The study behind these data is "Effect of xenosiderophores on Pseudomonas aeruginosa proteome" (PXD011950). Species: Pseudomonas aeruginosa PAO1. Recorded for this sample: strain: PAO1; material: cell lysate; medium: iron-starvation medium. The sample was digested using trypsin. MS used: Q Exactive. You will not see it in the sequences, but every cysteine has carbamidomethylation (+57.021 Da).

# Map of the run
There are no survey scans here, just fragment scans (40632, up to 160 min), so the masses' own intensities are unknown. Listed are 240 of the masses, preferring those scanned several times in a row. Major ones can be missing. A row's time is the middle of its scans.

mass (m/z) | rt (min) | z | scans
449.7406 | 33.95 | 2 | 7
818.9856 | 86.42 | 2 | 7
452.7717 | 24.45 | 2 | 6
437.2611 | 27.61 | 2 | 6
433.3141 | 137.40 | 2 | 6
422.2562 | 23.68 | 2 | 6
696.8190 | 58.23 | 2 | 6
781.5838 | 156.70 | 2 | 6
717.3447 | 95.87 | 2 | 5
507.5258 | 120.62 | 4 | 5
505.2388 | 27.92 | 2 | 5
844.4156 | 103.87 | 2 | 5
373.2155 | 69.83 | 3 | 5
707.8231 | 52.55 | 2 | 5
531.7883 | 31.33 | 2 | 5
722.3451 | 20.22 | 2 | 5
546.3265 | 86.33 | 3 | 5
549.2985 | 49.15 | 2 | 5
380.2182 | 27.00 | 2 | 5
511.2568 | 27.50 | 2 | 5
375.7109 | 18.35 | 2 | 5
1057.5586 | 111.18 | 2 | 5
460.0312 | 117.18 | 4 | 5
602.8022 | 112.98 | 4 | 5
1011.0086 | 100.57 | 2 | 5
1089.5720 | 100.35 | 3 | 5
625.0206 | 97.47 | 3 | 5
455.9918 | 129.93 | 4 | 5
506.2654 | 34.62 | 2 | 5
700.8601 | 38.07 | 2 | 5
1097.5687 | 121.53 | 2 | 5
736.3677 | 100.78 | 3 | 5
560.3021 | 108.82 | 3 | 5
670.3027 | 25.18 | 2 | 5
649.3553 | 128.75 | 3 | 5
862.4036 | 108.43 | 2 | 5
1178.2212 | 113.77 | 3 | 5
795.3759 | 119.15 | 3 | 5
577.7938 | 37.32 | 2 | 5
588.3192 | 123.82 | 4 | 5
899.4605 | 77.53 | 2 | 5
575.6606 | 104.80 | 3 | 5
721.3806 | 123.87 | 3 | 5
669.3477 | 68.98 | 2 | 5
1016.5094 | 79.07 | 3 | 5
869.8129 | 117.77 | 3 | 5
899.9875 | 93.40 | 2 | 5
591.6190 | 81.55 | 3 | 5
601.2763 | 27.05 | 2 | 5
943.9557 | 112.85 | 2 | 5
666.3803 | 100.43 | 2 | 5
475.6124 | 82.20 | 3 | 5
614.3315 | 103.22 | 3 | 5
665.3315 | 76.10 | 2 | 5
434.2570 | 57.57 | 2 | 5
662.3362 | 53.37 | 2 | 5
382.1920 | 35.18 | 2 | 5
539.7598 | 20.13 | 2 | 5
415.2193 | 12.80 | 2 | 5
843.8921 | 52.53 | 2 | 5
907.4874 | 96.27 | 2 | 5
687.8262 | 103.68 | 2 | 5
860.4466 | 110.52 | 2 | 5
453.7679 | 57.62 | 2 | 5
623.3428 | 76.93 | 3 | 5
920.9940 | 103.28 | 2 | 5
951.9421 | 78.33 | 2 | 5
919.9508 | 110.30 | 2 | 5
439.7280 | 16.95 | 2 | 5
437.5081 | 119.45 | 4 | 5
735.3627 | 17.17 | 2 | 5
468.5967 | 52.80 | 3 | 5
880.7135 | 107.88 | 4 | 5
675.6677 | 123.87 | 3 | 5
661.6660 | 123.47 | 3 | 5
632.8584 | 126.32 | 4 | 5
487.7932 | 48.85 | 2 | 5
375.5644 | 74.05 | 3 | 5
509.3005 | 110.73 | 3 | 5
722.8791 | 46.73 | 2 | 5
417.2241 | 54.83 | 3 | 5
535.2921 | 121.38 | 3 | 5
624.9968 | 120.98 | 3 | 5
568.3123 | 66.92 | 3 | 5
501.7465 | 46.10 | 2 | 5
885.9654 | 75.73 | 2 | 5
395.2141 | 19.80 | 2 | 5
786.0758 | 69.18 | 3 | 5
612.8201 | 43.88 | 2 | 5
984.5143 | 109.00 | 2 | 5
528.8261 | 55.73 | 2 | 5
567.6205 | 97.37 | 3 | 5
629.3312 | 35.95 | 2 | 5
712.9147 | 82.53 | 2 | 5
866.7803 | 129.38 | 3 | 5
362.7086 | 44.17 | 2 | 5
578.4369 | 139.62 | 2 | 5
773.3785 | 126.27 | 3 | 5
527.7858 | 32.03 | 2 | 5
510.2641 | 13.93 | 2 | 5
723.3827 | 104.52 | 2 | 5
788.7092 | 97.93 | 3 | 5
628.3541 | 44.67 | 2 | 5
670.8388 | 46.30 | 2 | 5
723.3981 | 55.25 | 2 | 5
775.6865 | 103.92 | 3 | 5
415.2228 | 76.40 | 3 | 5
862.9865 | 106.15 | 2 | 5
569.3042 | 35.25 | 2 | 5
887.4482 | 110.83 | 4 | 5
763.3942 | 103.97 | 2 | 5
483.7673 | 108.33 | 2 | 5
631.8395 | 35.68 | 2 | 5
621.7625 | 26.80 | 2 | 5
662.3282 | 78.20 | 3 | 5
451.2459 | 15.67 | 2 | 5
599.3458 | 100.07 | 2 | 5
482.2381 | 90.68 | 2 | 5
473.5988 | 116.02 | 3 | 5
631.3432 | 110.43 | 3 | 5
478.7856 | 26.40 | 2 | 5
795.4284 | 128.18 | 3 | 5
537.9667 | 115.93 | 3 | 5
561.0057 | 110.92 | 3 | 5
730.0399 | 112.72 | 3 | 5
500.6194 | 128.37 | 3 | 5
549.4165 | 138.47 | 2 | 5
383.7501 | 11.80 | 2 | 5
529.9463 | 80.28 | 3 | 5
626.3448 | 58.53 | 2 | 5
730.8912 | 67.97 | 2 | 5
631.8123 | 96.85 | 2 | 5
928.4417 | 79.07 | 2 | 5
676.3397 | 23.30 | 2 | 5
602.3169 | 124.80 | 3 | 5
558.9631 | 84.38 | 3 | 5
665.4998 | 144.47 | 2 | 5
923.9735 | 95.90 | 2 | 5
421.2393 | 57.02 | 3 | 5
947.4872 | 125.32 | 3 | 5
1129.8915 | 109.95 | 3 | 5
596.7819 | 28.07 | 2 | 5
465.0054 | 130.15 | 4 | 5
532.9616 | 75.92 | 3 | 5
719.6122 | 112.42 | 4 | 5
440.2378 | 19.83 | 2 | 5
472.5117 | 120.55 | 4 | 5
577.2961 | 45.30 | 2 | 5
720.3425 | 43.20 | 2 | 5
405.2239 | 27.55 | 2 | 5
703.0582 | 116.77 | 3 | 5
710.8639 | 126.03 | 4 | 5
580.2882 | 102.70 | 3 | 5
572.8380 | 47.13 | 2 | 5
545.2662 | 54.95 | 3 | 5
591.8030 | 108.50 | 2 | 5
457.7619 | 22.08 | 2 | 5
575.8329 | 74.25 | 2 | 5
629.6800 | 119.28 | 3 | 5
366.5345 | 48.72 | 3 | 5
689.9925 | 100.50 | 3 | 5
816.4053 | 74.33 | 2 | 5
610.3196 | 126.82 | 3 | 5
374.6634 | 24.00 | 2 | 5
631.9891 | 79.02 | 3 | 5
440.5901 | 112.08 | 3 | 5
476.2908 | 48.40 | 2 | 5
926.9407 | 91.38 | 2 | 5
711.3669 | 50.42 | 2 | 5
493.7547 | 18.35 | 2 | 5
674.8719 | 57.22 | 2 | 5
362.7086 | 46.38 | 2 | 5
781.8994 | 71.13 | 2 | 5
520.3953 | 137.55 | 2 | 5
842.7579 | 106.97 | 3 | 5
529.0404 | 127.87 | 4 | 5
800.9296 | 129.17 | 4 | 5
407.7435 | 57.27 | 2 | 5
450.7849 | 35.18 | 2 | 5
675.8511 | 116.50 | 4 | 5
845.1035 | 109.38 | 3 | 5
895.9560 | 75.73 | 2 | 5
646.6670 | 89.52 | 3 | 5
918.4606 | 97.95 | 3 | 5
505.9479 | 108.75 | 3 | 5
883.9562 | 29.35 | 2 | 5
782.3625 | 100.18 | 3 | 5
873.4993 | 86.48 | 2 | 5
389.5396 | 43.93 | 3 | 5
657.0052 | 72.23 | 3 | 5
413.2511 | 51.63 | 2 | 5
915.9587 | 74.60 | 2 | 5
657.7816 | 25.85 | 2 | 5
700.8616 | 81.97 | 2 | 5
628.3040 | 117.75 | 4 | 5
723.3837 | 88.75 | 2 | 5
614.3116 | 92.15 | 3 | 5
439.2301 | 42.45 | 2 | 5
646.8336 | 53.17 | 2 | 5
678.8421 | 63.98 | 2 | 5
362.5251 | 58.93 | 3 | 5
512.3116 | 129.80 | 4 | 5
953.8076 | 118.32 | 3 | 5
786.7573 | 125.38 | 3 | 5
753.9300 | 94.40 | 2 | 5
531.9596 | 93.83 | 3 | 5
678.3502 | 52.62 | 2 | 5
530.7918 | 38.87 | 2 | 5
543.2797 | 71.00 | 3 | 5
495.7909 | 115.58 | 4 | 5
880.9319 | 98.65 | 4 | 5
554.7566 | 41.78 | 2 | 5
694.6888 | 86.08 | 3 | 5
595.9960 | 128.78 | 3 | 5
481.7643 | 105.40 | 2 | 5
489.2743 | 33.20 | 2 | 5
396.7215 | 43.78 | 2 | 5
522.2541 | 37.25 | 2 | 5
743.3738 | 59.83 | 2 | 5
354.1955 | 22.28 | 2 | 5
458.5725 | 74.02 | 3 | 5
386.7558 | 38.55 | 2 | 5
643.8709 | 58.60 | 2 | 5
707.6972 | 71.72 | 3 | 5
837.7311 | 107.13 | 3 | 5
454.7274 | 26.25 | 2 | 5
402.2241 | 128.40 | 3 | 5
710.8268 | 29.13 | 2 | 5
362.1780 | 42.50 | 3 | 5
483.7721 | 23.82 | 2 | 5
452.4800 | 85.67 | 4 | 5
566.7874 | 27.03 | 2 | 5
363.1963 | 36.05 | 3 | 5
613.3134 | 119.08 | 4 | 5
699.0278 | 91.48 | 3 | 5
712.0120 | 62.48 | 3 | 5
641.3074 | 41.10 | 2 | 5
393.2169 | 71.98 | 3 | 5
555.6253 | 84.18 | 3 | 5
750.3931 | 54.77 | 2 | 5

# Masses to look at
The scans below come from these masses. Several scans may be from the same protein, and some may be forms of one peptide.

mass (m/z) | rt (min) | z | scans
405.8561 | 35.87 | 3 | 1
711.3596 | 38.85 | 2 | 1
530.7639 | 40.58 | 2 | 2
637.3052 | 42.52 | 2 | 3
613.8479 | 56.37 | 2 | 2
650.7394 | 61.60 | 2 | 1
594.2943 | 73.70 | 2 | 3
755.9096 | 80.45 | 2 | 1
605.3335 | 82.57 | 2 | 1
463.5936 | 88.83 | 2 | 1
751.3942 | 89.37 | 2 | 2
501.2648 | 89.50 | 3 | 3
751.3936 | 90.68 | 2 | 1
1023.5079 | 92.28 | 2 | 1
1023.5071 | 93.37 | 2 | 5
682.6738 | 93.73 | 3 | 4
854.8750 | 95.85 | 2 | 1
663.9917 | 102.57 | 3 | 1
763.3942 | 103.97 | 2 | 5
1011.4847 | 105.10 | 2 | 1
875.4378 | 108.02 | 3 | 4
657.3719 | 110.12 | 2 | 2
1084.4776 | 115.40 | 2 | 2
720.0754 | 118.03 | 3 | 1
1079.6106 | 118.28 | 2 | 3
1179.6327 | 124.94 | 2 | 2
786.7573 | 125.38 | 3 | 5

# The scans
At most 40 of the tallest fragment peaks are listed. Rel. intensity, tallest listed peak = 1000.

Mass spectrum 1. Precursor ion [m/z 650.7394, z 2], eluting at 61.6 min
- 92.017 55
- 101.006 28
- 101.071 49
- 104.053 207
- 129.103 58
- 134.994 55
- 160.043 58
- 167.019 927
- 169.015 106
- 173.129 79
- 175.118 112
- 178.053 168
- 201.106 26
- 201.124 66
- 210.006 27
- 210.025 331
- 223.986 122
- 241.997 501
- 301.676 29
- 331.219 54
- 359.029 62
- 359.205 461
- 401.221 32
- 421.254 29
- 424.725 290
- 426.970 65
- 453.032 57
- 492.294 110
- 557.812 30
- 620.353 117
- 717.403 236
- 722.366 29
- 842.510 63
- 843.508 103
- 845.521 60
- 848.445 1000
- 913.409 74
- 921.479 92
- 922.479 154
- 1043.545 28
Peak labels: no ion series assigned
Top candidate: no confident match

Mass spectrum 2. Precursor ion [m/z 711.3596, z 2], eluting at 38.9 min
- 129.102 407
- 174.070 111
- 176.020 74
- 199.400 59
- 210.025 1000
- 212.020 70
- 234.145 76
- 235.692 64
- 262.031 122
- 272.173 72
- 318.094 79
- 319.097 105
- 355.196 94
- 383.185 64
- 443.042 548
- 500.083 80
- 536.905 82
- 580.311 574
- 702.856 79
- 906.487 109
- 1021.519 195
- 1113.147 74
Peak labels: 234.145 -> y2, 702.856 -> p-NH3++, 906.487 -> y9, 1021.519 -> y10
Top candidate: EGTIDGKTVTGEKS
Match confidence: weak
From: Dehydrogenase (PA0943, Q9I515), if the peptide is right

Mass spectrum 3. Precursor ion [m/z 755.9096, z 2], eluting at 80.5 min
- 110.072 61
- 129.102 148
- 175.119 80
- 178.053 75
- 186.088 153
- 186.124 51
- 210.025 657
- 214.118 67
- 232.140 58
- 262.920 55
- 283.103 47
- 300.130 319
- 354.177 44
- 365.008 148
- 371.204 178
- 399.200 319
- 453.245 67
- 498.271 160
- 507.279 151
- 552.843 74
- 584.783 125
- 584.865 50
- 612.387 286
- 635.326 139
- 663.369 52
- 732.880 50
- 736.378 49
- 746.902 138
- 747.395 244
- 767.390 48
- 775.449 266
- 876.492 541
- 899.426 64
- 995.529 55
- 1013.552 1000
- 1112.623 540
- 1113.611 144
Peak labels: 110.072 -> Imm-H, 175.119 -> y1, 186.088 -> b2, 186.124 -> internal NV-CO, 214.118 -> internal NV, 232.140 -> y2, 283.103 -> b3-NH3, 300.130 -> b3, 371.204 -> a4, 399.200 -> b4, 498.271 -> b5, 507.279 -> y9++, 612.387 -> y6, 635.326 -> b6, 663.369 -> y12++, 736.378 -> b7, 746.902 -> p-H2O++, 747.395 -> p-NH3++, 775.449 -> y7, 876.492 -> y8, 899.426 -> b8, 1013.552 -> y9, 1112.623 -> y10
Top candidate: GQNVVHTYPLGIGR
Match confidence: very strong
From: L,D-TPase catalytic domain-containing protein (PA2854, Q9HZZ0)

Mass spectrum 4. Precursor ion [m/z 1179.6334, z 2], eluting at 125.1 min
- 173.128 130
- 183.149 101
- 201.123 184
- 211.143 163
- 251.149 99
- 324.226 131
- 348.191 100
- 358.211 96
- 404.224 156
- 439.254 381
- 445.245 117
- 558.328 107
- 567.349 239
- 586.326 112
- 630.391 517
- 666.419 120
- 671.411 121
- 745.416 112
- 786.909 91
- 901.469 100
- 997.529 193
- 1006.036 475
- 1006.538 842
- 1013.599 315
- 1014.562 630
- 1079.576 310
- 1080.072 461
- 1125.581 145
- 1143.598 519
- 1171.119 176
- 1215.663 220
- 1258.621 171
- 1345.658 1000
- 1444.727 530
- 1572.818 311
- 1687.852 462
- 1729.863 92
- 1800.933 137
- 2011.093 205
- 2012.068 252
Peak labels: 173.128 -> a2, 183.149 -> internal PL-CO, 201.123 -> b2, 211.143 -> internal PL, 324.226 -> internal PLL, 348.191 -> b3, 358.211 -> internal IFP, 404.224 -> y3, 439.254 -> internal PLLD, 445.245 -> b4, 558.328 -> b5, 567.349 -> internal PLLDK, 630.391 -> y5, 666.419 -> internal PLLDKV, 671.411 -> b6, 745.416 -> y6, 786.909 -> y14++, 997.529 -> y9-NH3, 1006.036 -> y18++, 1006.538 -> y18++ isotope, 1013.599 -> b9, 1014.562 -> y9, 1079.576 -> y19++, 1080.072 -> y19++ isotope, 1125.581 -> y10-H2O, 1143.598 -> y10, 1171.119 -> p-NH3++, 1215.663 -> b11, 1258.621 -> y11, 1345.658 -> y12, 1444.727 -> y13, 1572.818 -> y14, 1687.852 -> y15, 1800.933 -> y16
Top candidate: SIFPLLDKVSDEPTADLLTQR
Match confidence: very strong
From: Probable dna-binding stress protein (PA0962, Q9I4Z7)

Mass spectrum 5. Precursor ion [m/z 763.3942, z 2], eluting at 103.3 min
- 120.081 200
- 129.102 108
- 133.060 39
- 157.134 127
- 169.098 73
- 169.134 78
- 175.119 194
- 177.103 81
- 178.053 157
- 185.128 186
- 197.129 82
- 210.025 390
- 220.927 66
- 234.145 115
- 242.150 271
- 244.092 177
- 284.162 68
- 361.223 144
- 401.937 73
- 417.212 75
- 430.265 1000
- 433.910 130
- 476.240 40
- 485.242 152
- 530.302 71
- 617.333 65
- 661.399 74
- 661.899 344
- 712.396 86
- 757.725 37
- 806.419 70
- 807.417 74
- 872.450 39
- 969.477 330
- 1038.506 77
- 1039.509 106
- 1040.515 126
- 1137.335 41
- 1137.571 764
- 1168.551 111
Peak labels: 120.081 -> Imm-F, 157.134 -> a2, 175.119 -> y1, 185.128 -> b2, 242.150 -> b3, 476.240 -> y9-H2O++, 485.242 -> y9++, 969.477 -> y9, 1040.515 -> y10, 1137.571 -> y11
Top candidate: ALGFPAPGTYAAYAR
Match confidence: strong
From: Probable dna-binding stress protein (PA0962, Q9I4Z7)

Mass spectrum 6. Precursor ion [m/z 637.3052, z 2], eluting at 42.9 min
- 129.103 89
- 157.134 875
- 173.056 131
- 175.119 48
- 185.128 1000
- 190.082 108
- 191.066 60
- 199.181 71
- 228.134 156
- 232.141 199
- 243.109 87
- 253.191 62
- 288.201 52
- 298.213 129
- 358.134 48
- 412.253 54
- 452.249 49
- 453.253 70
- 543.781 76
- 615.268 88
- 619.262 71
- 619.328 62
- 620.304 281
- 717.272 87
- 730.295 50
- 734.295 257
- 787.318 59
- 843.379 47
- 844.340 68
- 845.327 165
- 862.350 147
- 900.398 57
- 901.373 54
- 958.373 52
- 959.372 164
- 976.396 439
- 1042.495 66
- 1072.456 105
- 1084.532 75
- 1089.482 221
Peak labels: 157.134 -> a2, 173.056 -> y2-NH3, 185.128 -> b2, 190.082 -> y2, 228.134 -> internal LN, 298.213 -> b3, 412.253 -> b4, 844.340 -> y8-H2O, 845.327 -> y8-NH3, 862.350 -> y8, 959.372 -> y9-NH3, 976.396 -> y9, 1072.456 -> y10-NH3, 1084.532 -> b10, 1089.482 -> y10
Top candidate: ALLNEDKENGNG
Match confidence: strong
From: Uncharacterized protein (GUL26_20175, A0A6B1Y9K0)

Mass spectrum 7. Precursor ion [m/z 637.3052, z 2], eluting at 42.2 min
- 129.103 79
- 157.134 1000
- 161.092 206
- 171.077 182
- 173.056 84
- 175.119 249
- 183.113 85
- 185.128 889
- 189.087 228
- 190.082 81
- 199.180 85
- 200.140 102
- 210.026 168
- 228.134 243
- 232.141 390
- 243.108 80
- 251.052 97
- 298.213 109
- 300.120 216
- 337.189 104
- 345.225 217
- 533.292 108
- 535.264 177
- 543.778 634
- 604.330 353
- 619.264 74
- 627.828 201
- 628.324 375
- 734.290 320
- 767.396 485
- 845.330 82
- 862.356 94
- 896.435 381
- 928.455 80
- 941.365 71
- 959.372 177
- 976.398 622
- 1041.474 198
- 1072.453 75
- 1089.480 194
Same precursor as scan 6. Recurring here: that scan's b2, b3, y2, y8, y9 and y10.
Peak labels: 157.134 -> a2, 173.056 -> y2-NH3, 185.128 -> b2, 190.082 -> y2, 200.140 -> internal LN-CO, 228.134 -> internal LN, 298.213 -> b3, 767.396 -> b7-NH3, 845.330 -> y8-NH3, 862.356 -> y8, 896.435 -> b8-NH3, 959.372 -> y9-NH3, 976.398 -> y9, 1072.453 -> y10-NH3, 1089.480 -> y10
Top candidate: ALLNEDKENGNG
Match confidence: strong
From: Uncharacterized protein (GUL26_20175, A0A6B1Y9K0)

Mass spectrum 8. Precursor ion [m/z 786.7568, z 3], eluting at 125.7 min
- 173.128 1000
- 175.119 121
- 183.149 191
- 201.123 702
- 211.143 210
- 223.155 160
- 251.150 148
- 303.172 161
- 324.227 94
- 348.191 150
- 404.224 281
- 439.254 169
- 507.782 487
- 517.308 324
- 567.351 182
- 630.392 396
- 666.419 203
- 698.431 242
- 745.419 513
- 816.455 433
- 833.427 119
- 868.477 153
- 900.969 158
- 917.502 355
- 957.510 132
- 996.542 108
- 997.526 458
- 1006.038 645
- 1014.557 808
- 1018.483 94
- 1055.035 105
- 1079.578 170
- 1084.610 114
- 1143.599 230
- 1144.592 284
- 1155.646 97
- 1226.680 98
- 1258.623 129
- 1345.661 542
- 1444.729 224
The same neutral mass as scan 4, in a different charge state. Recurring here: that scan's y6, y9, y10, y11, y12, y13, y18++ and y19++.
Peak labels: 173.128 -> a2, 175.119 -> y1, 183.149 -> internal PL-CO, 201.123 -> b2, 211.143 -> internal PL, 324.227 -> internal PLL, 348.191 -> b3, 404.224 -> y3, 439.254 -> internal PLLD, 507.782 -> y9++, 517.308 -> y4, 567.351 -> internal PLLDK, 630.392 -> y5, 666.419 -> internal PLLDKV, 745.419 -> y6, 816.455 -> y7, 900.969 -> y16++, 917.502 -> y8, 957.510 -> y17++, 996.542 -> y9-H2O, 997.526 -> y9-NH3, 1006.038 -> y18++, 1014.557 -> y9, 1079.578 -> y19++, 1143.599 -> y10, 1258.623 -> y11, 1345.661 -> y12, 1444.729 -> y13
Top candidate: SIFPLLDKVSDEPTADLLTQR
Match confidence: very strong
From: Probable dna-binding stress protein (PA0962, Q9I4Z7)

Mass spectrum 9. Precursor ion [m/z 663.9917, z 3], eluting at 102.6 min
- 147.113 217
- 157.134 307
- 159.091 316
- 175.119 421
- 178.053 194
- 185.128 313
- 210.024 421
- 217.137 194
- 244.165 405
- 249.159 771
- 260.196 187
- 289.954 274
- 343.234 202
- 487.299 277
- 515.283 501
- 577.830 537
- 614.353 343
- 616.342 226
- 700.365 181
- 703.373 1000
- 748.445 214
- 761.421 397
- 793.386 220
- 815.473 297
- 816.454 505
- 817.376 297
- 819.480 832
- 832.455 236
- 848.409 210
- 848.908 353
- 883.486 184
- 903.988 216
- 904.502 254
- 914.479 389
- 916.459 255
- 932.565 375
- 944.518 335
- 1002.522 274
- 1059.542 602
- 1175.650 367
Peak labels: 147.113 -> y1, 249.159 -> a2, 260.196 -> y2, 487.299 -> y4-NH3, 793.386 -> y13++, 848.409 -> y14-H2O++, 848.908 -> y14-NH3++
Top candidate: LYQMETDGKEYQIMLK
Match confidence: weak
From: Dehydrogenase (PA0943, Q9I515), if the peptide is right
Probable co-eluting peptide: ALAPRPAAALGGELSEQALR/3 at m/z 664.37, with 175.119 -> y1, 185.128 -> b2, 616.342 -> y5, 703.373 -> y6, 748.445 -> b8, 816.454 -> y7, 819.480 -> b9, 932.565 -> b10, 1002.522 -> y9, 1059.542 -> y10, 1175.650 -> b13

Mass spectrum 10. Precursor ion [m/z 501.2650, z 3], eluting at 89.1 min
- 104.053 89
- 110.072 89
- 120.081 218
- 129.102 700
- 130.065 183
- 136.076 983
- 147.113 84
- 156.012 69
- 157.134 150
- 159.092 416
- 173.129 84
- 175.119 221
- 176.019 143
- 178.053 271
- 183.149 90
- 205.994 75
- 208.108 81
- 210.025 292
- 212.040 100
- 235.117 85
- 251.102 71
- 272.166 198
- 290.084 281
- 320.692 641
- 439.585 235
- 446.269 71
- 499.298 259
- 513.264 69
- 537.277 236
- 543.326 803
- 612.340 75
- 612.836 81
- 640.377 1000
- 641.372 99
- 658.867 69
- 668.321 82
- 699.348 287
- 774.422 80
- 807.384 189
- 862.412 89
Peak labels: 136.076 -> Imm-Y, 159.092 -> Imm-W, 175.119 -> y1, 272.166 -> y5++, 320.692 -> y6++, 446.269 -> y4, 513.264 -> b5, 543.326 -> y5, 640.377 -> y6, 699.348 -> b6, 862.412 -> b7
Top candidate: TKDPAWYPPASIR
Match confidence: very strong
From: L,D-TPase catalytic domain-containing protein (PA2854, Q9HZZ0)

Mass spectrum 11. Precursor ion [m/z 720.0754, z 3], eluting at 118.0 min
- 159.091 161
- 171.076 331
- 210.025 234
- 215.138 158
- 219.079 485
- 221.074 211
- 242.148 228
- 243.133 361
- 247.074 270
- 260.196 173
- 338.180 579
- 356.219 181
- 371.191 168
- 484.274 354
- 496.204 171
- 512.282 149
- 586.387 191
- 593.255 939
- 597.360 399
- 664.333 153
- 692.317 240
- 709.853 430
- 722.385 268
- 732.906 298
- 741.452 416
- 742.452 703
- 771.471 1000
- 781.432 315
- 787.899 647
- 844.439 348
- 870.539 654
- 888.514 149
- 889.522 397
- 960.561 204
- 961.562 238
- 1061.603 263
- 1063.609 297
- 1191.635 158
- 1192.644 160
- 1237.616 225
Peak labels: 215.138 -> a2, 243.133 -> b2, 260.196 -> y2, 356.219 -> b3, 371.191 -> internal ELQ, 484.274 -> b4, 496.204 -> internal PPGED, 586.387 -> y5, 593.255 -> internal PPPGED, 597.360 -> b5, 732.906 -> y14++, 771.471 -> y7, 781.432 -> y15++, 870.539 -> y8, 888.514 -> b8
Top candidate: LELQLPPPGEDVVGQVQVIK
Match confidence: very strong
From: L,D-TPase catalytic domain-containing protein (PA2854, Q9HZZ0)

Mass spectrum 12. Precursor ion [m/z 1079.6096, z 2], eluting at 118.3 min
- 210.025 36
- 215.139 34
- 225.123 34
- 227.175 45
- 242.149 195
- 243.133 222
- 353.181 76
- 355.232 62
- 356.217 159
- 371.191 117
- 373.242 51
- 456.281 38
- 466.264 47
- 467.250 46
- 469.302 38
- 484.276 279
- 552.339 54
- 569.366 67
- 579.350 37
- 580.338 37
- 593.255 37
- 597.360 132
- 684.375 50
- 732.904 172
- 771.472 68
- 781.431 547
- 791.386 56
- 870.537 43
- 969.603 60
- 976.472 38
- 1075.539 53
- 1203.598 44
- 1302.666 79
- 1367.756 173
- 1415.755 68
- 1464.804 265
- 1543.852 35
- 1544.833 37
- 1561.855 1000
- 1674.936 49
The same neutral mass as scan 11, at another charge and at about the same time. Shared peaks include scan 11's b2, b3, b4, b5, y7, y8, y14++ and y15++.
Peak labels: 215.139 -> a2, 225.123 -> b2-H2O, 242.149 -> internal LQ, 243.133 -> b2, 353.181 -> internal ELQ-H2O, 355.232 -> internal LQL, 356.217 -> b3, 371.191 -> internal ELQ, 456.281 -> a4, 466.264 -> b4-H2O, 467.250 -> b4-NH3, 484.276 -> b4, 569.366 -> y5-NH3, 579.350 -> b5-H2O, 580.338 -> b5-NH3, 593.255 -> internal PPPGED, 597.360 -> b5, 684.375 -> y13++, 732.904 -> y14++, 771.472 -> y7, 781.431 -> y15++, 870.537 -> y8, 969.603 -> y9, 1367.756 -> y13, 1464.804 -> y14, 1543.852 -> y15-H2O, 1544.833 -> y15-NH3, 1561.855 -> y15, 1674.936 -> y16
Top candidate: LELQLPPPGEDVVGQVQVIK
Match confidence: strong
From: L,D-TPase catalytic domain-containing protein (PA2854, Q9HZZ0)

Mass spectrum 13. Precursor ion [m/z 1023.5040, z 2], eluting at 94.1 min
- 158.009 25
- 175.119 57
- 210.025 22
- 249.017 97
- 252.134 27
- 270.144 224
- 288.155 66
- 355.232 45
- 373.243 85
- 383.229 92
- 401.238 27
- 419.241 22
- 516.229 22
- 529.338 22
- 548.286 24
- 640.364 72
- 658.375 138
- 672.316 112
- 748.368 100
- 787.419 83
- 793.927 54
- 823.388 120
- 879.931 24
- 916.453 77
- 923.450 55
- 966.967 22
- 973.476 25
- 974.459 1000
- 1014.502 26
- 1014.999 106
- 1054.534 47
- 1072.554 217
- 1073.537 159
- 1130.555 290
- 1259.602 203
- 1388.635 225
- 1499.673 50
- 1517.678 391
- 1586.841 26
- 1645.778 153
Peak labels: 175.119 -> y1, 270.144 -> b3-H2O, 288.155 -> b3, 373.243 -> a4, 383.229 -> b4-H2O, 401.238 -> b4, 419.241 -> y3, 516.229 -> internal KEEE, 529.338 -> b5, 548.286 -> y4, 640.364 -> b6-H2O, 658.375 -> b6, 748.368 -> y6, 787.419 -> b7, 823.388 -> y14++, 879.931 -> y15++, 916.453 -> b8, 923.450 -> y16++, 966.967 -> y17++, 973.476 -> b9, 974.459 -> y8, 1014.502 -> p-H2O++, 1014.999 -> p-NH3++, 1054.534 -> b10-H2O, 1072.554 -> b10, 1073.537 -> y9, 1130.555 -> y10, 1259.602 -> y11, 1388.635 -> y12, 1499.673 -> y13-H2O, 1517.678 -> y13, 1645.778 -> y14
Top candidate: LSSIKEEEGVPEAEEMIR
Match confidence: very strong
From: Probable dna-binding stress protein (PA0962, Q9I4Z7)

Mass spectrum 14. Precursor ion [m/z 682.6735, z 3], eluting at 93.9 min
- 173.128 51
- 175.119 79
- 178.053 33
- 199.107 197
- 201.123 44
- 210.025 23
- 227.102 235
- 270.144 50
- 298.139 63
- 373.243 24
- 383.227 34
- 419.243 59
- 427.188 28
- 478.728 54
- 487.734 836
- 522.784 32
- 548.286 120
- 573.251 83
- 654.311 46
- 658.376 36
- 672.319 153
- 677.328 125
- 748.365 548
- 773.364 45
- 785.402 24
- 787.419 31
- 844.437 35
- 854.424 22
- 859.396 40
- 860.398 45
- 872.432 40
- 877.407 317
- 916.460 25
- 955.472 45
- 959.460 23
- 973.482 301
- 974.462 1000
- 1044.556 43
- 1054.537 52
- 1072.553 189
The same neutral mass as scan 13, in a different charge state and at about the same time. The peaks in common include that scan's b8, b9, b10, y1, y3, y4, y6 and y8.
Peak labels: 173.128 -> a2, 175.119 -> y1, 199.107 -> internal PE-CO, 201.123 -> b2, 227.102 -> internal PE, 270.144 -> b3-H2O, 298.139 -> internal PEA, 383.227 -> b4-H2O, 419.243 -> y3, 478.728 -> b9-NH3++, 487.734 -> y8++, 548.286 -> y4, 658.376 -> b6, 677.328 -> y5, 748.365 -> y6, 787.419 -> b7, 859.396 -> y7-H2O, 877.407 -> y7, 916.460 -> b8, 955.472 -> b9-H2O, 973.482 -> b9, 974.462 -> y8, 1044.556 -> a10, 1054.537 -> b10-H2O, 1072.553 -> b10
Top candidate: LSSIKEEEGVPEAEEMIR
Match confidence: very strong
From: Probable dna-binding stress protein (PA0962, Q9I4Z7)

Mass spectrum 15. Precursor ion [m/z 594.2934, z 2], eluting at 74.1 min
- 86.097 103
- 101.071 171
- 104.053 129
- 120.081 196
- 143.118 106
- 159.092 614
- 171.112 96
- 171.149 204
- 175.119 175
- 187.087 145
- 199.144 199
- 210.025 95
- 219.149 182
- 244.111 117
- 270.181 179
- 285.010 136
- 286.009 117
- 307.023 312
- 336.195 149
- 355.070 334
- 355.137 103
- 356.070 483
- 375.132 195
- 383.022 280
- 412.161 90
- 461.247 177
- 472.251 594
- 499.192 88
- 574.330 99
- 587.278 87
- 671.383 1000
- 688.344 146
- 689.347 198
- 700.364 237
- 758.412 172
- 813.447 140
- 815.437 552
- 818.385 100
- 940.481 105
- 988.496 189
Peak labels: 86.097 -> Imm-L/I, 159.092 -> Imm-W, 175.119 -> y1, 336.195 -> y6++, 355.137 -> b3-H2O, 412.161 -> b4-H2O, 461.247 -> y4, 499.192 -> b5-H2O, 574.330 -> y5, 671.383 -> y6, 758.412 -> y7, 815.437 -> y8
Top candidate: EGWGSPIANTR
Match confidence: very strong
From: L,D-TPase catalytic domain-containing protein (PA2854, Q9HZZ0)

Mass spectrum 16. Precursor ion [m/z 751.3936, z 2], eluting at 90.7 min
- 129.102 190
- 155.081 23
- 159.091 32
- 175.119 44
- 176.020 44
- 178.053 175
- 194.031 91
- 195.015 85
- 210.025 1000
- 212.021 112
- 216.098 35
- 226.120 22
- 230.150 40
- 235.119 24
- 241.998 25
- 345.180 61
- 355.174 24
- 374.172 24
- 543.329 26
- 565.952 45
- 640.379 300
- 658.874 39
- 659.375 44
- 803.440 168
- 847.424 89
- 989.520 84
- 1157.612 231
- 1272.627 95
Same neutral mass as scan 10, in a different charge state, but 2 min later. The peaks in common include scan 10's y1, y5 and y6.
Peak labels: 159.091 -> Imm-W, 175.119 -> y1, 230.150 -> b2, 345.180 -> b3, 355.174 -> internal PAW, 543.329 -> y5, 640.379 -> y6, 803.440 -> y7, 989.520 -> y8, 1157.612 -> y10, 1272.627 -> y11
Top candidate: TKDPAWYPPASIR
Match confidence: very strong
From: L,D-TPase catalytic domain-containing protein (PA2854, Q9HZZ0)

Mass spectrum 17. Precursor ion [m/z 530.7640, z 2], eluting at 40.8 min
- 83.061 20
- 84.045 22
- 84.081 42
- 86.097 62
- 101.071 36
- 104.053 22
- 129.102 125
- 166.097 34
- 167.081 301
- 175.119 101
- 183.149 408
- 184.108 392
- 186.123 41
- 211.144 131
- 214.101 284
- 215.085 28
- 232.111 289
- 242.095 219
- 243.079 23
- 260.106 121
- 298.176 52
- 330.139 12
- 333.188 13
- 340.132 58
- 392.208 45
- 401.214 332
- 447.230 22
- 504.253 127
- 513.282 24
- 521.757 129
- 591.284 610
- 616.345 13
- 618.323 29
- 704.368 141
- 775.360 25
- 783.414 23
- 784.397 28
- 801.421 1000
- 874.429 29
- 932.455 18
Peak labels: 84.045 -> Imm-Q-NH3, 86.097 -> Imm-L/I, 101.071 -> a1, 104.053 -> Imm-M, 175.119 -> y1, 183.149 -> internal PI-CO, 211.144 -> internal PI, 232.111 -> a2, 242.095 -> b2-H2O, 243.079 -> b2-NH3, 260.106 -> b2, 298.176 -> internal PIS, 330.139 -> internal SGNA, 333.188 -> y3, 340.132 -> b3-NH3, 392.208 -> y8-H2O++, 401.214 -> y8++, 447.230 -> y4, 504.253 -> y5, 521.757 -> p-H2O++, 591.284 -> y6, 704.368 -> y7, 783.414 -> y8-H2O, 784.397 -> y8-NH3, 801.421 -> y8, 932.455 -> y9
Top candidate: QMPISGNASR
Match confidence: very strong
From: Dehydrogenase (PA0943, Q9I515)

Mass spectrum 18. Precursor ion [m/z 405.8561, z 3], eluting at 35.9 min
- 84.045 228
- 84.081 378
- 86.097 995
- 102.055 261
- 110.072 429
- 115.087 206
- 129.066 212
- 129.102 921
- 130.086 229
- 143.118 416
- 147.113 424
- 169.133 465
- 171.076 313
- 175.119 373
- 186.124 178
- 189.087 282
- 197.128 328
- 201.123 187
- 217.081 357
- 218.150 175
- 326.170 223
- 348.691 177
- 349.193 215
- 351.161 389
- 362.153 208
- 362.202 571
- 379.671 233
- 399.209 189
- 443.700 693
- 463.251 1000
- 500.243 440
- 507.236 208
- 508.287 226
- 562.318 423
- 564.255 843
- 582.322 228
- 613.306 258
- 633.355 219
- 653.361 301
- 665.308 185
Peak labels: 86.097 -> Imm-L/I, 110.072 -> Imm-H, 175.119 -> y1, 189.087 -> a2, 217.081 -> b2, 351.161 -> y7++, 379.671 -> y8++, 443.700 -> y10++, 500.243 -> y11++, 507.236 -> y5, 564.255 -> y6
Top candidate: TDLGAGHGGMSGR
Match confidence: very strong
From: Probable oligopeptidase (PA1304, Q9I440)
Probable co-eluting peptide: GKPVEAAVTGSAK/3 at m/z 405.56, with 147.113 -> y1, 186.124 -> b2, 218.150 -> y2, 362.202 -> y4, 463.251 -> y5, 562.318 -> y6, 582.322 -> b6, 633.355 -> y7, 653.361 -> b7

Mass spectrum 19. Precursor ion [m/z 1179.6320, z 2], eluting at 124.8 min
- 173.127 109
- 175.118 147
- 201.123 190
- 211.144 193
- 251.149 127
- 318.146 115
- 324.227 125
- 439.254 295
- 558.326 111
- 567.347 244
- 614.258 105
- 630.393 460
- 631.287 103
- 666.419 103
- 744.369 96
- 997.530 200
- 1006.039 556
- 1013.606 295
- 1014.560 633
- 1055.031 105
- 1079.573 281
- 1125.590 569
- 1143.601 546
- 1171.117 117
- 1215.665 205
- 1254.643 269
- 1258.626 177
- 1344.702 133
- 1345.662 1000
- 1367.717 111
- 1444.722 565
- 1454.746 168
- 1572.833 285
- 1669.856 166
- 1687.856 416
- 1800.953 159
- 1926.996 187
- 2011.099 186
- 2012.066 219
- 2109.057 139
Same neutral mass as scan 8, in a different charge state. Shared peaks include scan 8's y5, y9, y10, y11, y12, y13, y18++ and y19++.
Peak labels: 173.127 -> a2, 175.118 -> y1, 201.123 -> b2, 211.144 -> internal PL, 324.227 -> internal PLL, 439.254 -> internal PLLD, 558.326 -> b5, 567.347 -> internal PLLDK, 630.393 -> y5, 666.419 -> internal PLLDKV, 997.530 -> y9-NH3, 1006.039 -> y18++, 1013.606 -> b9, 1014.560 -> y9, 1079.573 -> y19++, 1125.590 -> y10-H2O, 1143.601 -> y10, 1171.117 -> p-NH3++, 1215.665 -> b11, 1258.626 -> y11, 1344.702 -> b12, 1345.662 -> y12, 1444.722 -> y13, 1572.833 -> y14, 1669.856 -> y15-H2O, 1687.856 -> y15, 1800.953 -> y16, 2011.099 -> y18
Top candidate: SIFPLLDKVSDEPTADLLTQR
Match confidence: very strong
From: Probable dna-binding stress protein (PA0962, Q9I4Z7)

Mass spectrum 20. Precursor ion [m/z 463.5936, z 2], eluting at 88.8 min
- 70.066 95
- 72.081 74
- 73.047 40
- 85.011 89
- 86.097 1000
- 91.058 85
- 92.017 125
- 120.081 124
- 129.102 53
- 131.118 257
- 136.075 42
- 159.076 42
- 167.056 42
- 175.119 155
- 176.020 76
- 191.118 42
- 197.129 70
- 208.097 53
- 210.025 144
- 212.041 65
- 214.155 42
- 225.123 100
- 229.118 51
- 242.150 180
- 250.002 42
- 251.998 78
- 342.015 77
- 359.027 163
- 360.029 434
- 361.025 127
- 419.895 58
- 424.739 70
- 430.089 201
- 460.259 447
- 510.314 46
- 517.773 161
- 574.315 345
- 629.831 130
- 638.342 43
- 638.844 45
Peak labels: no ion series assigned
Top candidate: no peptide assigned

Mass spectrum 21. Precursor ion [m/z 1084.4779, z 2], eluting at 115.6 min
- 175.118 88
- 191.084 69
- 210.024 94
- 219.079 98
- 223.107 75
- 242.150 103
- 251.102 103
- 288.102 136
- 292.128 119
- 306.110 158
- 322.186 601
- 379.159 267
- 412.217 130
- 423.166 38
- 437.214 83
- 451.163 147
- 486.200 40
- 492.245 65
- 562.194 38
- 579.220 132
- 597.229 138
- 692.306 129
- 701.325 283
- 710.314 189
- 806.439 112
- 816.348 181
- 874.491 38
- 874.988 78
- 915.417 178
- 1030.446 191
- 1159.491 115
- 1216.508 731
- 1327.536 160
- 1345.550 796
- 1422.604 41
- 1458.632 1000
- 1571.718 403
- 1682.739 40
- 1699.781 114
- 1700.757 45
Peak labels: 175.118 -> y1, 191.084 -> a2, 219.079 -> b2, 223.107 -> internal SY-CO, 242.150 -> internal QI, 251.102 -> internal SY, 288.102 -> b3-H2O, 292.128 -> internal YQ, 306.110 -> b3, 322.186 -> y2, 379.159 -> internal SYQ, 437.214 -> y3, 451.163 -> b4-H2O, 492.245 -> internal SYQI, 579.220 -> b5-H2O, 597.229 -> b5, 692.306 -> b6-H2O, 701.325 -> y5, 710.314 -> b6, 816.348 -> y6, 915.417 -> y7, 1030.446 -> y8, 1159.491 -> y9, 1216.508 -> y10, 1327.536 -> y11-H2O, 1345.550 -> y11, 1458.632 -> y12, 1571.718 -> y13, 1682.739 -> y14-NH3, 1699.781 -> y14
Top candidate: SMSYQIIEGEDVDTYDFR
Match confidence: very strong
From: Dehydrogenase (PA0943, Q9I515)

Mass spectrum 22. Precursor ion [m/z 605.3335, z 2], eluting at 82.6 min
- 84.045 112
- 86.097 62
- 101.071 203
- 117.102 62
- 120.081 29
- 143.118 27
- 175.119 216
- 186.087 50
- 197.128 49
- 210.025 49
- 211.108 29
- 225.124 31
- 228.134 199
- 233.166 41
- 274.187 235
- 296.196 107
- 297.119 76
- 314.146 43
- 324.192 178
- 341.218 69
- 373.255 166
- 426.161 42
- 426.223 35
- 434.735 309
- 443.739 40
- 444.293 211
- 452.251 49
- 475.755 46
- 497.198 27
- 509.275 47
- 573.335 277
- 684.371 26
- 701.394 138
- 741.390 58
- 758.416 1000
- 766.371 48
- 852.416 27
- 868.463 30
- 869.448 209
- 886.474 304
Peak labels: 84.045 -> a1, 86.097 -> Imm-L/I, 101.071 -> Imm-Q, 175.119 -> y1, 186.087 -> internal QG, 197.128 -> a2, 225.124 -> b2, 228.134 -> internal VQ, 274.187 -> y2, 296.196 -> a3, 314.146 -> internal QGQ, 324.192 -> b3, 341.218 -> internal LVQ, 373.255 -> y3, 434.735 -> y8-H2O++, 443.739 -> y8++, 444.293 -> y4, 452.251 -> b4, 509.275 -> b5, 573.335 -> y5, 684.371 -> y6-NH3, 701.394 -> y6, 741.390 -> y7-NH3, 758.416 -> y7, 766.371 -> b7, 868.463 -> y8-H2O, 869.448 -> y8-NH3, 886.474 -> y8
Top candidate: (-17.03)-QLVQGQEAVVR
Match confidence: very strong
From: Probable dna-binding stress protein (PA0962, Q9I4Z7)

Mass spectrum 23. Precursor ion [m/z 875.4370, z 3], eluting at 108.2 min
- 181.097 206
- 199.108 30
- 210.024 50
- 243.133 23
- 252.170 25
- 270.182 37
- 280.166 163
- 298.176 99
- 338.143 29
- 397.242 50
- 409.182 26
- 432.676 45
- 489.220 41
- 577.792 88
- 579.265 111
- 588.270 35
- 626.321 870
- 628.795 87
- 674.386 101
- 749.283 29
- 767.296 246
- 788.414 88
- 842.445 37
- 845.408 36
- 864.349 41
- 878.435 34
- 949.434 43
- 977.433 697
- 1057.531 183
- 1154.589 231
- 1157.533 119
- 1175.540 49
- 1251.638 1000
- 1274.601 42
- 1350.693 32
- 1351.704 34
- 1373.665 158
Peak labels: 181.097 -> internal PT-H2O, 199.108 -> internal PT, 280.166 -> internal PTV-H2O, 298.176 -> internal PTV, 338.143 -> b3, 397.242 -> internal PTVV, 409.182 -> b4, 432.676 -> b9++, 489.220 -> b10++, 577.792 -> y11++, 579.265 -> b12-H2O++, 588.270 -> b12++, 626.321 -> y12++, 628.795 -> b13-H2O++, 674.386 -> y6, 749.283 -> b8-H2O, 767.296 -> b8, 864.349 -> b9, 949.434 -> a10, 977.433 -> b10, 1057.531 -> y10, 1154.589 -> y11, 1157.533 -> b12-H2O, 1175.540 -> b12, 1251.638 -> y12, 1274.601 -> b13, 1350.693 -> y13, 1351.704 -> y13 isotope, 1373.665 -> b14
Top candidate: AEHAADGDPLPTVVPPGPDNPLGPYK
Match confidence: strong
From: L,D-TPase catalytic domain-containing protein (PA2854, Q9HZZ0)

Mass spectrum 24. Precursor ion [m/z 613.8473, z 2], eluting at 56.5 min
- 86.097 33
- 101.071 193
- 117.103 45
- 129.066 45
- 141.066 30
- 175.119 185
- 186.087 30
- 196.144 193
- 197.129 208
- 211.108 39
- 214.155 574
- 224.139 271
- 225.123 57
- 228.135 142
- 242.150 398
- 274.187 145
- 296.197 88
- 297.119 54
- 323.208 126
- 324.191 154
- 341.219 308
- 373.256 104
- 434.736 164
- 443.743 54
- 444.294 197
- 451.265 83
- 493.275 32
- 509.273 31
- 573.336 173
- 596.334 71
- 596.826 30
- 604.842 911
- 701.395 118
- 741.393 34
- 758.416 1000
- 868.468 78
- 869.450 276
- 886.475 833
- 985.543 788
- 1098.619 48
Relative to scan 22, this peptide measures about 17.03 Da heavier. Shared peaks include scan 22's y2, y3, y4, y5, y6, y7, y8 and y8++. Moved by the same mass: that scan's b2 to 242.150, b3 to 341.219.
Peak labels: 86.097 -> Imm-L/I, 101.071 -> a1, 175.119 -> y1, 186.087 -> internal QG, 214.155 -> a2, 224.139 -> b2-H2O, 225.123 -> b2-NH3, 228.135 -> internal VQ, 242.150 -> b2, 274.187 -> y2, 323.208 -> b3-H2O, 324.191 -> b3-NH3, 341.219 -> b3, 373.256 -> y3, 434.736 -> y8-H2O++, 443.743 -> y8++, 444.294 -> y4, 451.265 -> b4-H2O, 493.275 -> y9++, 509.273 -> b5-NH3, 573.336 -> y5, 604.842 -> p-H2O++, 701.395 -> y6, 741.393 -> y7-NH3, 758.416 -> y7, 868.468 -> y8-H2O, 869.450 -> y8-NH3, 886.475 -> y8, 985.543 -> y9, 1098.619 -> y10
Top candidate: QLVQGQEAVVR
Match confidence: very strong
From: Probable dna-binding stress protein (PA0962, Q9I4Z7)

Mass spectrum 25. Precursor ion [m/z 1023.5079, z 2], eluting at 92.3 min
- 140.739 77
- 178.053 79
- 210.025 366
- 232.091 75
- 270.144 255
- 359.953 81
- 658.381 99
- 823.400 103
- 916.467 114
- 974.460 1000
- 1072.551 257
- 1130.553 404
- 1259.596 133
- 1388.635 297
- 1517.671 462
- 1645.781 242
Same neutral mass as scan 14, at another charge, but 2 min earlier. Recurring here: that scan's b6, b8, b10 and y8.
Peak labels: 270.144 -> b3-H2O, 658.381 -> b6, 823.400 -> y14++, 916.467 -> b8, 974.460 -> y8, 1072.551 -> b10, 1130.553 -> y10, 1259.596 -> y11, 1388.635 -> y12, 1517.671 -> y13, 1645.781 -> y14
Top candidate: LSSIKEEEGVPEAEEMIR
Match confidence: strong
From: Probable dna-binding stress protein (PA0962, Q9I4Z7)

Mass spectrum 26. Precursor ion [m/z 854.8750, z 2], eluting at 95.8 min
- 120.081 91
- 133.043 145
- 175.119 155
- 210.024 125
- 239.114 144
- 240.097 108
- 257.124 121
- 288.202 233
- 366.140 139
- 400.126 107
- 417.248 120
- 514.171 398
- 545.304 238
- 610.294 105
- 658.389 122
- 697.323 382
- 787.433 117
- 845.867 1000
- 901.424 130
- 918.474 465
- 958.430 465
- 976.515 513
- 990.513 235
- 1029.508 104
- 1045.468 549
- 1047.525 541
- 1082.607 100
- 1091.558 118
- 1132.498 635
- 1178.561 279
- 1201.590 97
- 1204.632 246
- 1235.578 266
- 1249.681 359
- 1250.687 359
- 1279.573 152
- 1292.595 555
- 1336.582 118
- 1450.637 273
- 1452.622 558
Peak labels: 133.043 -> Imm-C(cam), 175.119 -> y1, 239.114 -> b2-H2O, 240.097 -> b2-NH3, 257.124 -> b2, 288.202 -> y2, 400.126 -> b3-NH3, 417.248 -> y3, 514.171 -> b5-NH3, 545.304 -> y4, 658.389 -> y5, 787.433 -> y6, 845.867 -> p-H2O++, 918.474 -> y7, 1029.508 -> y8-H2O, 1047.525 -> y8, 1178.561 -> y9, 1235.578 -> y10, 1292.595 -> y11, 1452.622 -> y12
Top candidate: QQCGGMEMEIQELR
Match confidence: very strong
From: Uncharacterized protein (GUL26_20175, A0A6B1Y9K0)
Probable co-eluting peptide: GSLGGGFSSGGFSGGSFSR/2 at m/z 854.39, with 610.294 -> y6, 697.323 -> y7, 1045.468 -> y11, 1132.498 -> y12, 1279.573 -> y13, 1450.637 -> y16

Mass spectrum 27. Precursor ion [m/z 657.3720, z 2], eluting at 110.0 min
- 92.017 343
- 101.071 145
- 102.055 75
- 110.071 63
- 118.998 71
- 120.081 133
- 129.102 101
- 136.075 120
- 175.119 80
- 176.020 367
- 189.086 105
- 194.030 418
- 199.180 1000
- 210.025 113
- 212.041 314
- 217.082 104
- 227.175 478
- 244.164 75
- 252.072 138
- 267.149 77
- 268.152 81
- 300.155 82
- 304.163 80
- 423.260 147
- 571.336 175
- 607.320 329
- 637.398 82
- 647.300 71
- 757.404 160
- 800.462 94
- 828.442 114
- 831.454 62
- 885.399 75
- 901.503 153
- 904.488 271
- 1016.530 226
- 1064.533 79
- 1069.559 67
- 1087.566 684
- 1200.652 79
Peak labels: 129.102 -> y1-H2O, 136.075 -> Imm-Y, 189.086 -> internal DT-CO, 199.180 -> a2, 217.082 -> internal DT, 227.175 -> b2, 300.155 -> internal LAD, 423.260 -> y3, 637.398 -> y5, 800.462 -> y6, 901.503 -> y7, 1016.530 -> y8, 1069.559 -> y9-H2O, 1087.566 -> y9, 1200.652 -> y10
Top candidate: LLADTYTLYLK
Match confidence: very strong
From: Probable dna-binding stress protein (PA0962, Q9I4Z7)

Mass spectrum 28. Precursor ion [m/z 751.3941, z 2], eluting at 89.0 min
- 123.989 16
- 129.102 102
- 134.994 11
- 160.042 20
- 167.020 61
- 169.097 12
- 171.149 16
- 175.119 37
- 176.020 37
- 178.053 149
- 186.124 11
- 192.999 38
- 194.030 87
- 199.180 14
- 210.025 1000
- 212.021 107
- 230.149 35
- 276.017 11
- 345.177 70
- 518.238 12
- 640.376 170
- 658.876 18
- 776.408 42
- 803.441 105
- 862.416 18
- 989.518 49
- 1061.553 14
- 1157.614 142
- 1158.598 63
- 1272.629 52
The same neutral mass as scan 10, at another charge and at about the same time. The peaks in common include that scan's b7, y1 and y6.
Peak labels: 175.119 -> y1, 230.149 -> b2, 345.177 -> b3, 518.238 -> internal PAWY, 640.376 -> y6, 803.441 -> y7, 862.416 -> b7, 989.518 -> y8, 1157.614 -> y10, 1272.629 -> y11
Top candidate: TKDPAWYPPASIR
Match confidence: very strong
From: L,D-TPase catalytic domain-containing protein (PA2854, Q9HZZ0)

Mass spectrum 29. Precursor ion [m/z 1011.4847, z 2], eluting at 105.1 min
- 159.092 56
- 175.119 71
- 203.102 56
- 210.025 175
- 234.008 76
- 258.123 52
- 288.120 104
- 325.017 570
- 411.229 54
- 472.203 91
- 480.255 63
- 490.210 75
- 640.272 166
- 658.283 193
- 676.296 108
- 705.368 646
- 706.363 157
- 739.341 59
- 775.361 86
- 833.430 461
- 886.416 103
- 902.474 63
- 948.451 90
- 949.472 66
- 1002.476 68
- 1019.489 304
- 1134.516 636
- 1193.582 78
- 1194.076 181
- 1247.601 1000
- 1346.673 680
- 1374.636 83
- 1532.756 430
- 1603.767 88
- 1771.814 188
Peak labels: 159.092 -> Imm-W, 175.119 -> y1, 203.102 -> b2, 258.123 -> internal AW, 288.120 -> internal SEA, 472.203 -> b5-H2O, 480.255 -> y4, 490.210 -> b5, 658.283 -> b6-H2O, 676.296 -> b6, 705.368 -> y6, 775.361 -> b7, 833.430 -> y7, 948.451 -> y8, 1002.476 -> p-H2O++, 1019.489 -> y9, 1134.516 -> y10, 1247.601 -> y11, 1346.673 -> y12, 1532.756 -> y13, 1603.767 -> y14
Top candidate: TTSEAWVLDADQPQGTFR
Match confidence: very strong
From: Probable oligopeptidase (PA1304, Q9I440)

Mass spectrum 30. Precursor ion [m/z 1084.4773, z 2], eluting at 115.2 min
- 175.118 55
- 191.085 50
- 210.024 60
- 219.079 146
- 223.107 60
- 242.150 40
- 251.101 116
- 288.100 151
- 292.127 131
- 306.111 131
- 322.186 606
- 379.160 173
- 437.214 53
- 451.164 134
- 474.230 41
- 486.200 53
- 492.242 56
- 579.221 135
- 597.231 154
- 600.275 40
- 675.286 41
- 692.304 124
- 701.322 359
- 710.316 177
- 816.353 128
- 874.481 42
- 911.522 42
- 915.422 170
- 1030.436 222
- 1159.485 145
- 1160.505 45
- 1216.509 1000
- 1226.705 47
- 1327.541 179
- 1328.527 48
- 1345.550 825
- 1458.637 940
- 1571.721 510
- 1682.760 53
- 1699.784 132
The same precursor as scan 21 and at about the same time. Shared peaks include that scan's y7, y8, y9, y10, y11, y12, y13 and y14.
Peak labels: 175.118 -> y1, 191.085 -> a2, 219.079 -> b2, 223.107 -> internal SY-CO, 242.150 -> internal QI, 251.101 -> internal SY, 288.100 -> b3-H2O, 292.127 -> internal YQ, 306.111 -> b3, 322.186 -> y2, 379.160 -> internal SYQ, 437.214 -> y3, 451.164 -> b4-H2O, 492.242 -> internal SYQI, 579.221 -> b5-H2O, 597.231 -> b5, 600.275 -> y4, 692.304 -> b6-H2O, 701.322 -> y5, 710.316 -> b6, 816.353 -> y6, 915.422 -> y7, 1030.436 -> y8, 1159.485 -> y9, 1216.509 -> y10, 1327.541 -> y11-H2O, 1328.527 -> y11-NH3, 1345.550 -> y11, 1458.637 -> y12, 1571.721 -> y13, 1682.760 -> y14-NH3, 1699.784 -> y14
Top candidate: SMSYQIIEGEDVDTYDFR
Match confidence: very strong
From: Dehydrogenase (PA0943, Q9I515)

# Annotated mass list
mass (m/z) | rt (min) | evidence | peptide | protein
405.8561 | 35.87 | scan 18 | TDLGAGHGGMSGR | Probable oligopeptidase (Q9I440)
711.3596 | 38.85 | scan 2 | EGTIDGKTVTGEKS (uncertain) | Dehydrogenase (Q9I515), if the peptide is right
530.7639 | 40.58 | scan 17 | QMPISGNASR | Dehydrogenase (Q9I515)
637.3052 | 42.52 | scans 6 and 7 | ALLNEDKENGNG | Uncharacterized protein (A0A6B1Y9K0)
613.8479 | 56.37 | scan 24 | QLVQGQEAVVR | Probable dna-binding stress protein (Q9I4Z7)
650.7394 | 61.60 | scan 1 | not assigned | -
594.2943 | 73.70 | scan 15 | EGWGSPIANTR | L,D-TPase catalytic domain-containing protein (Q9HZZ0)
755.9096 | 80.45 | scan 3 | GQNVVHTYPLGIGR | L,D-TPase catalytic domain-containing protein (Q9HZZ0)
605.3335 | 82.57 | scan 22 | (-17.03)-QLVQGQEAVVR | Probable dna-binding stress protein (Q9I4Z7)
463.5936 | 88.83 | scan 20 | not assigned | -
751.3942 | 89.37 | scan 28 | TKDPAWYPPASIR | L,D-TPase catalytic domain-containing protein (Q9HZZ0)
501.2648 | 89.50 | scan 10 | TKDPAWYPPASIR | L,D-TPase catalytic domain-containing protein (Q9HZZ0)
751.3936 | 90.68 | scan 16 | TKDPAWYPPASIR | L,D-TPase catalytic domain-containing protein (Q9HZZ0)
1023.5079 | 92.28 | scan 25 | LSSIKEEEGVPEAEEMIR | Probable dna-binding stress protein (Q9I4Z7)
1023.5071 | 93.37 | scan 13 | LSSIKEEEGVPEAEEMIR | Probable dna-binding stress protein (Q9I4Z7)
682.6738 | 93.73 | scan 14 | LSSIKEEEGVPEAEEMIR | Probable dna-binding stress protein (Q9I4Z7)
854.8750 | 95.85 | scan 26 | QQCGGMEMEIQELR | Uncharacterized protein (A0A6B1Y9K0)
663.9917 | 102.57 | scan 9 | LYQMETDGKEYQIMLK (uncertain) | Dehydrogenase (Q9I515), if the peptide is right
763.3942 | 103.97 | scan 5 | ALGFPAPGTYAAYAR | Probable dna-binding stress protein (Q9I4Z7)
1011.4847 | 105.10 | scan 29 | TTSEAWVLDADQPQGTFR | Probable oligopeptidase (Q9I440)
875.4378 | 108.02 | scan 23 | AEHAADGDPLPTVVPPGPDNPLGPYK | L,D-TPase catalytic domain-containing protein (Q9HZZ0)
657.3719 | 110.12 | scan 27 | LLADTYTLYLK | Probable dna-binding stress protein (Q9I4Z7)
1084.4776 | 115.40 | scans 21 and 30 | SMSYQIIEGEDVDTYDFR | Dehydrogenase (Q9I515)
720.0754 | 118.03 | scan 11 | LELQLPPPGEDVVGQVQVIK | L,D-TPase catalytic domain-containing protein (Q9HZZ0)
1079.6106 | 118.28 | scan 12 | LELQLPPPGEDVVGQVQVIK | L,D-TPase catalytic domain-containing protein (Q9HZZ0)
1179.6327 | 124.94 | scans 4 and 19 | SIFPLLDKVSDEPTADLLTQR | Probable dna-binding stress protein (Q9I4Z7)
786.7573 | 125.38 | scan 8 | SIFPLLDKVSDEPTADLLTQR | Probable dna-binding stress protein (Q9I4Z7)

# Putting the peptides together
- Scans 3, 10, 11, 12, 15, 16, 23 and 28: 5 peptides of L,D-TPase catalytic domain-containing protein (PA2854, Q9HZZ0). These scans cover residues 24-43, 113-137 and 142-180 of its 323 residues.
- Scans 4, 5, 8, 13, 14, 19, 22, 24, 25 and 27: 5 peptides of Probable dna-binding stress protein (PA0962, Q9I4Z7). These scans cover residues 22-32, 72-115 and 119-139 of its 156 residues.
- Scans 6, 7 and 26: 2 peptides of Uncharacterized protein (GUL26_20175, A0A6B1Y9K0). These scans cover residues 56-69 and 144-155 of its 155 residues.
- Scans 17, 21 and 30: 2 peptides of Dehydrogenase (PA0943, Q9I515). These scans cover residues 34-43 and 145-162 of its 238 residues. Scans 2 and 9 may belong here too.
- Scans 18 and 29: 2 peptides of Probable oligopeptidase (PA1304, Q9I440). These scans cover residues 239-256 and 650-662 of its 683 residues.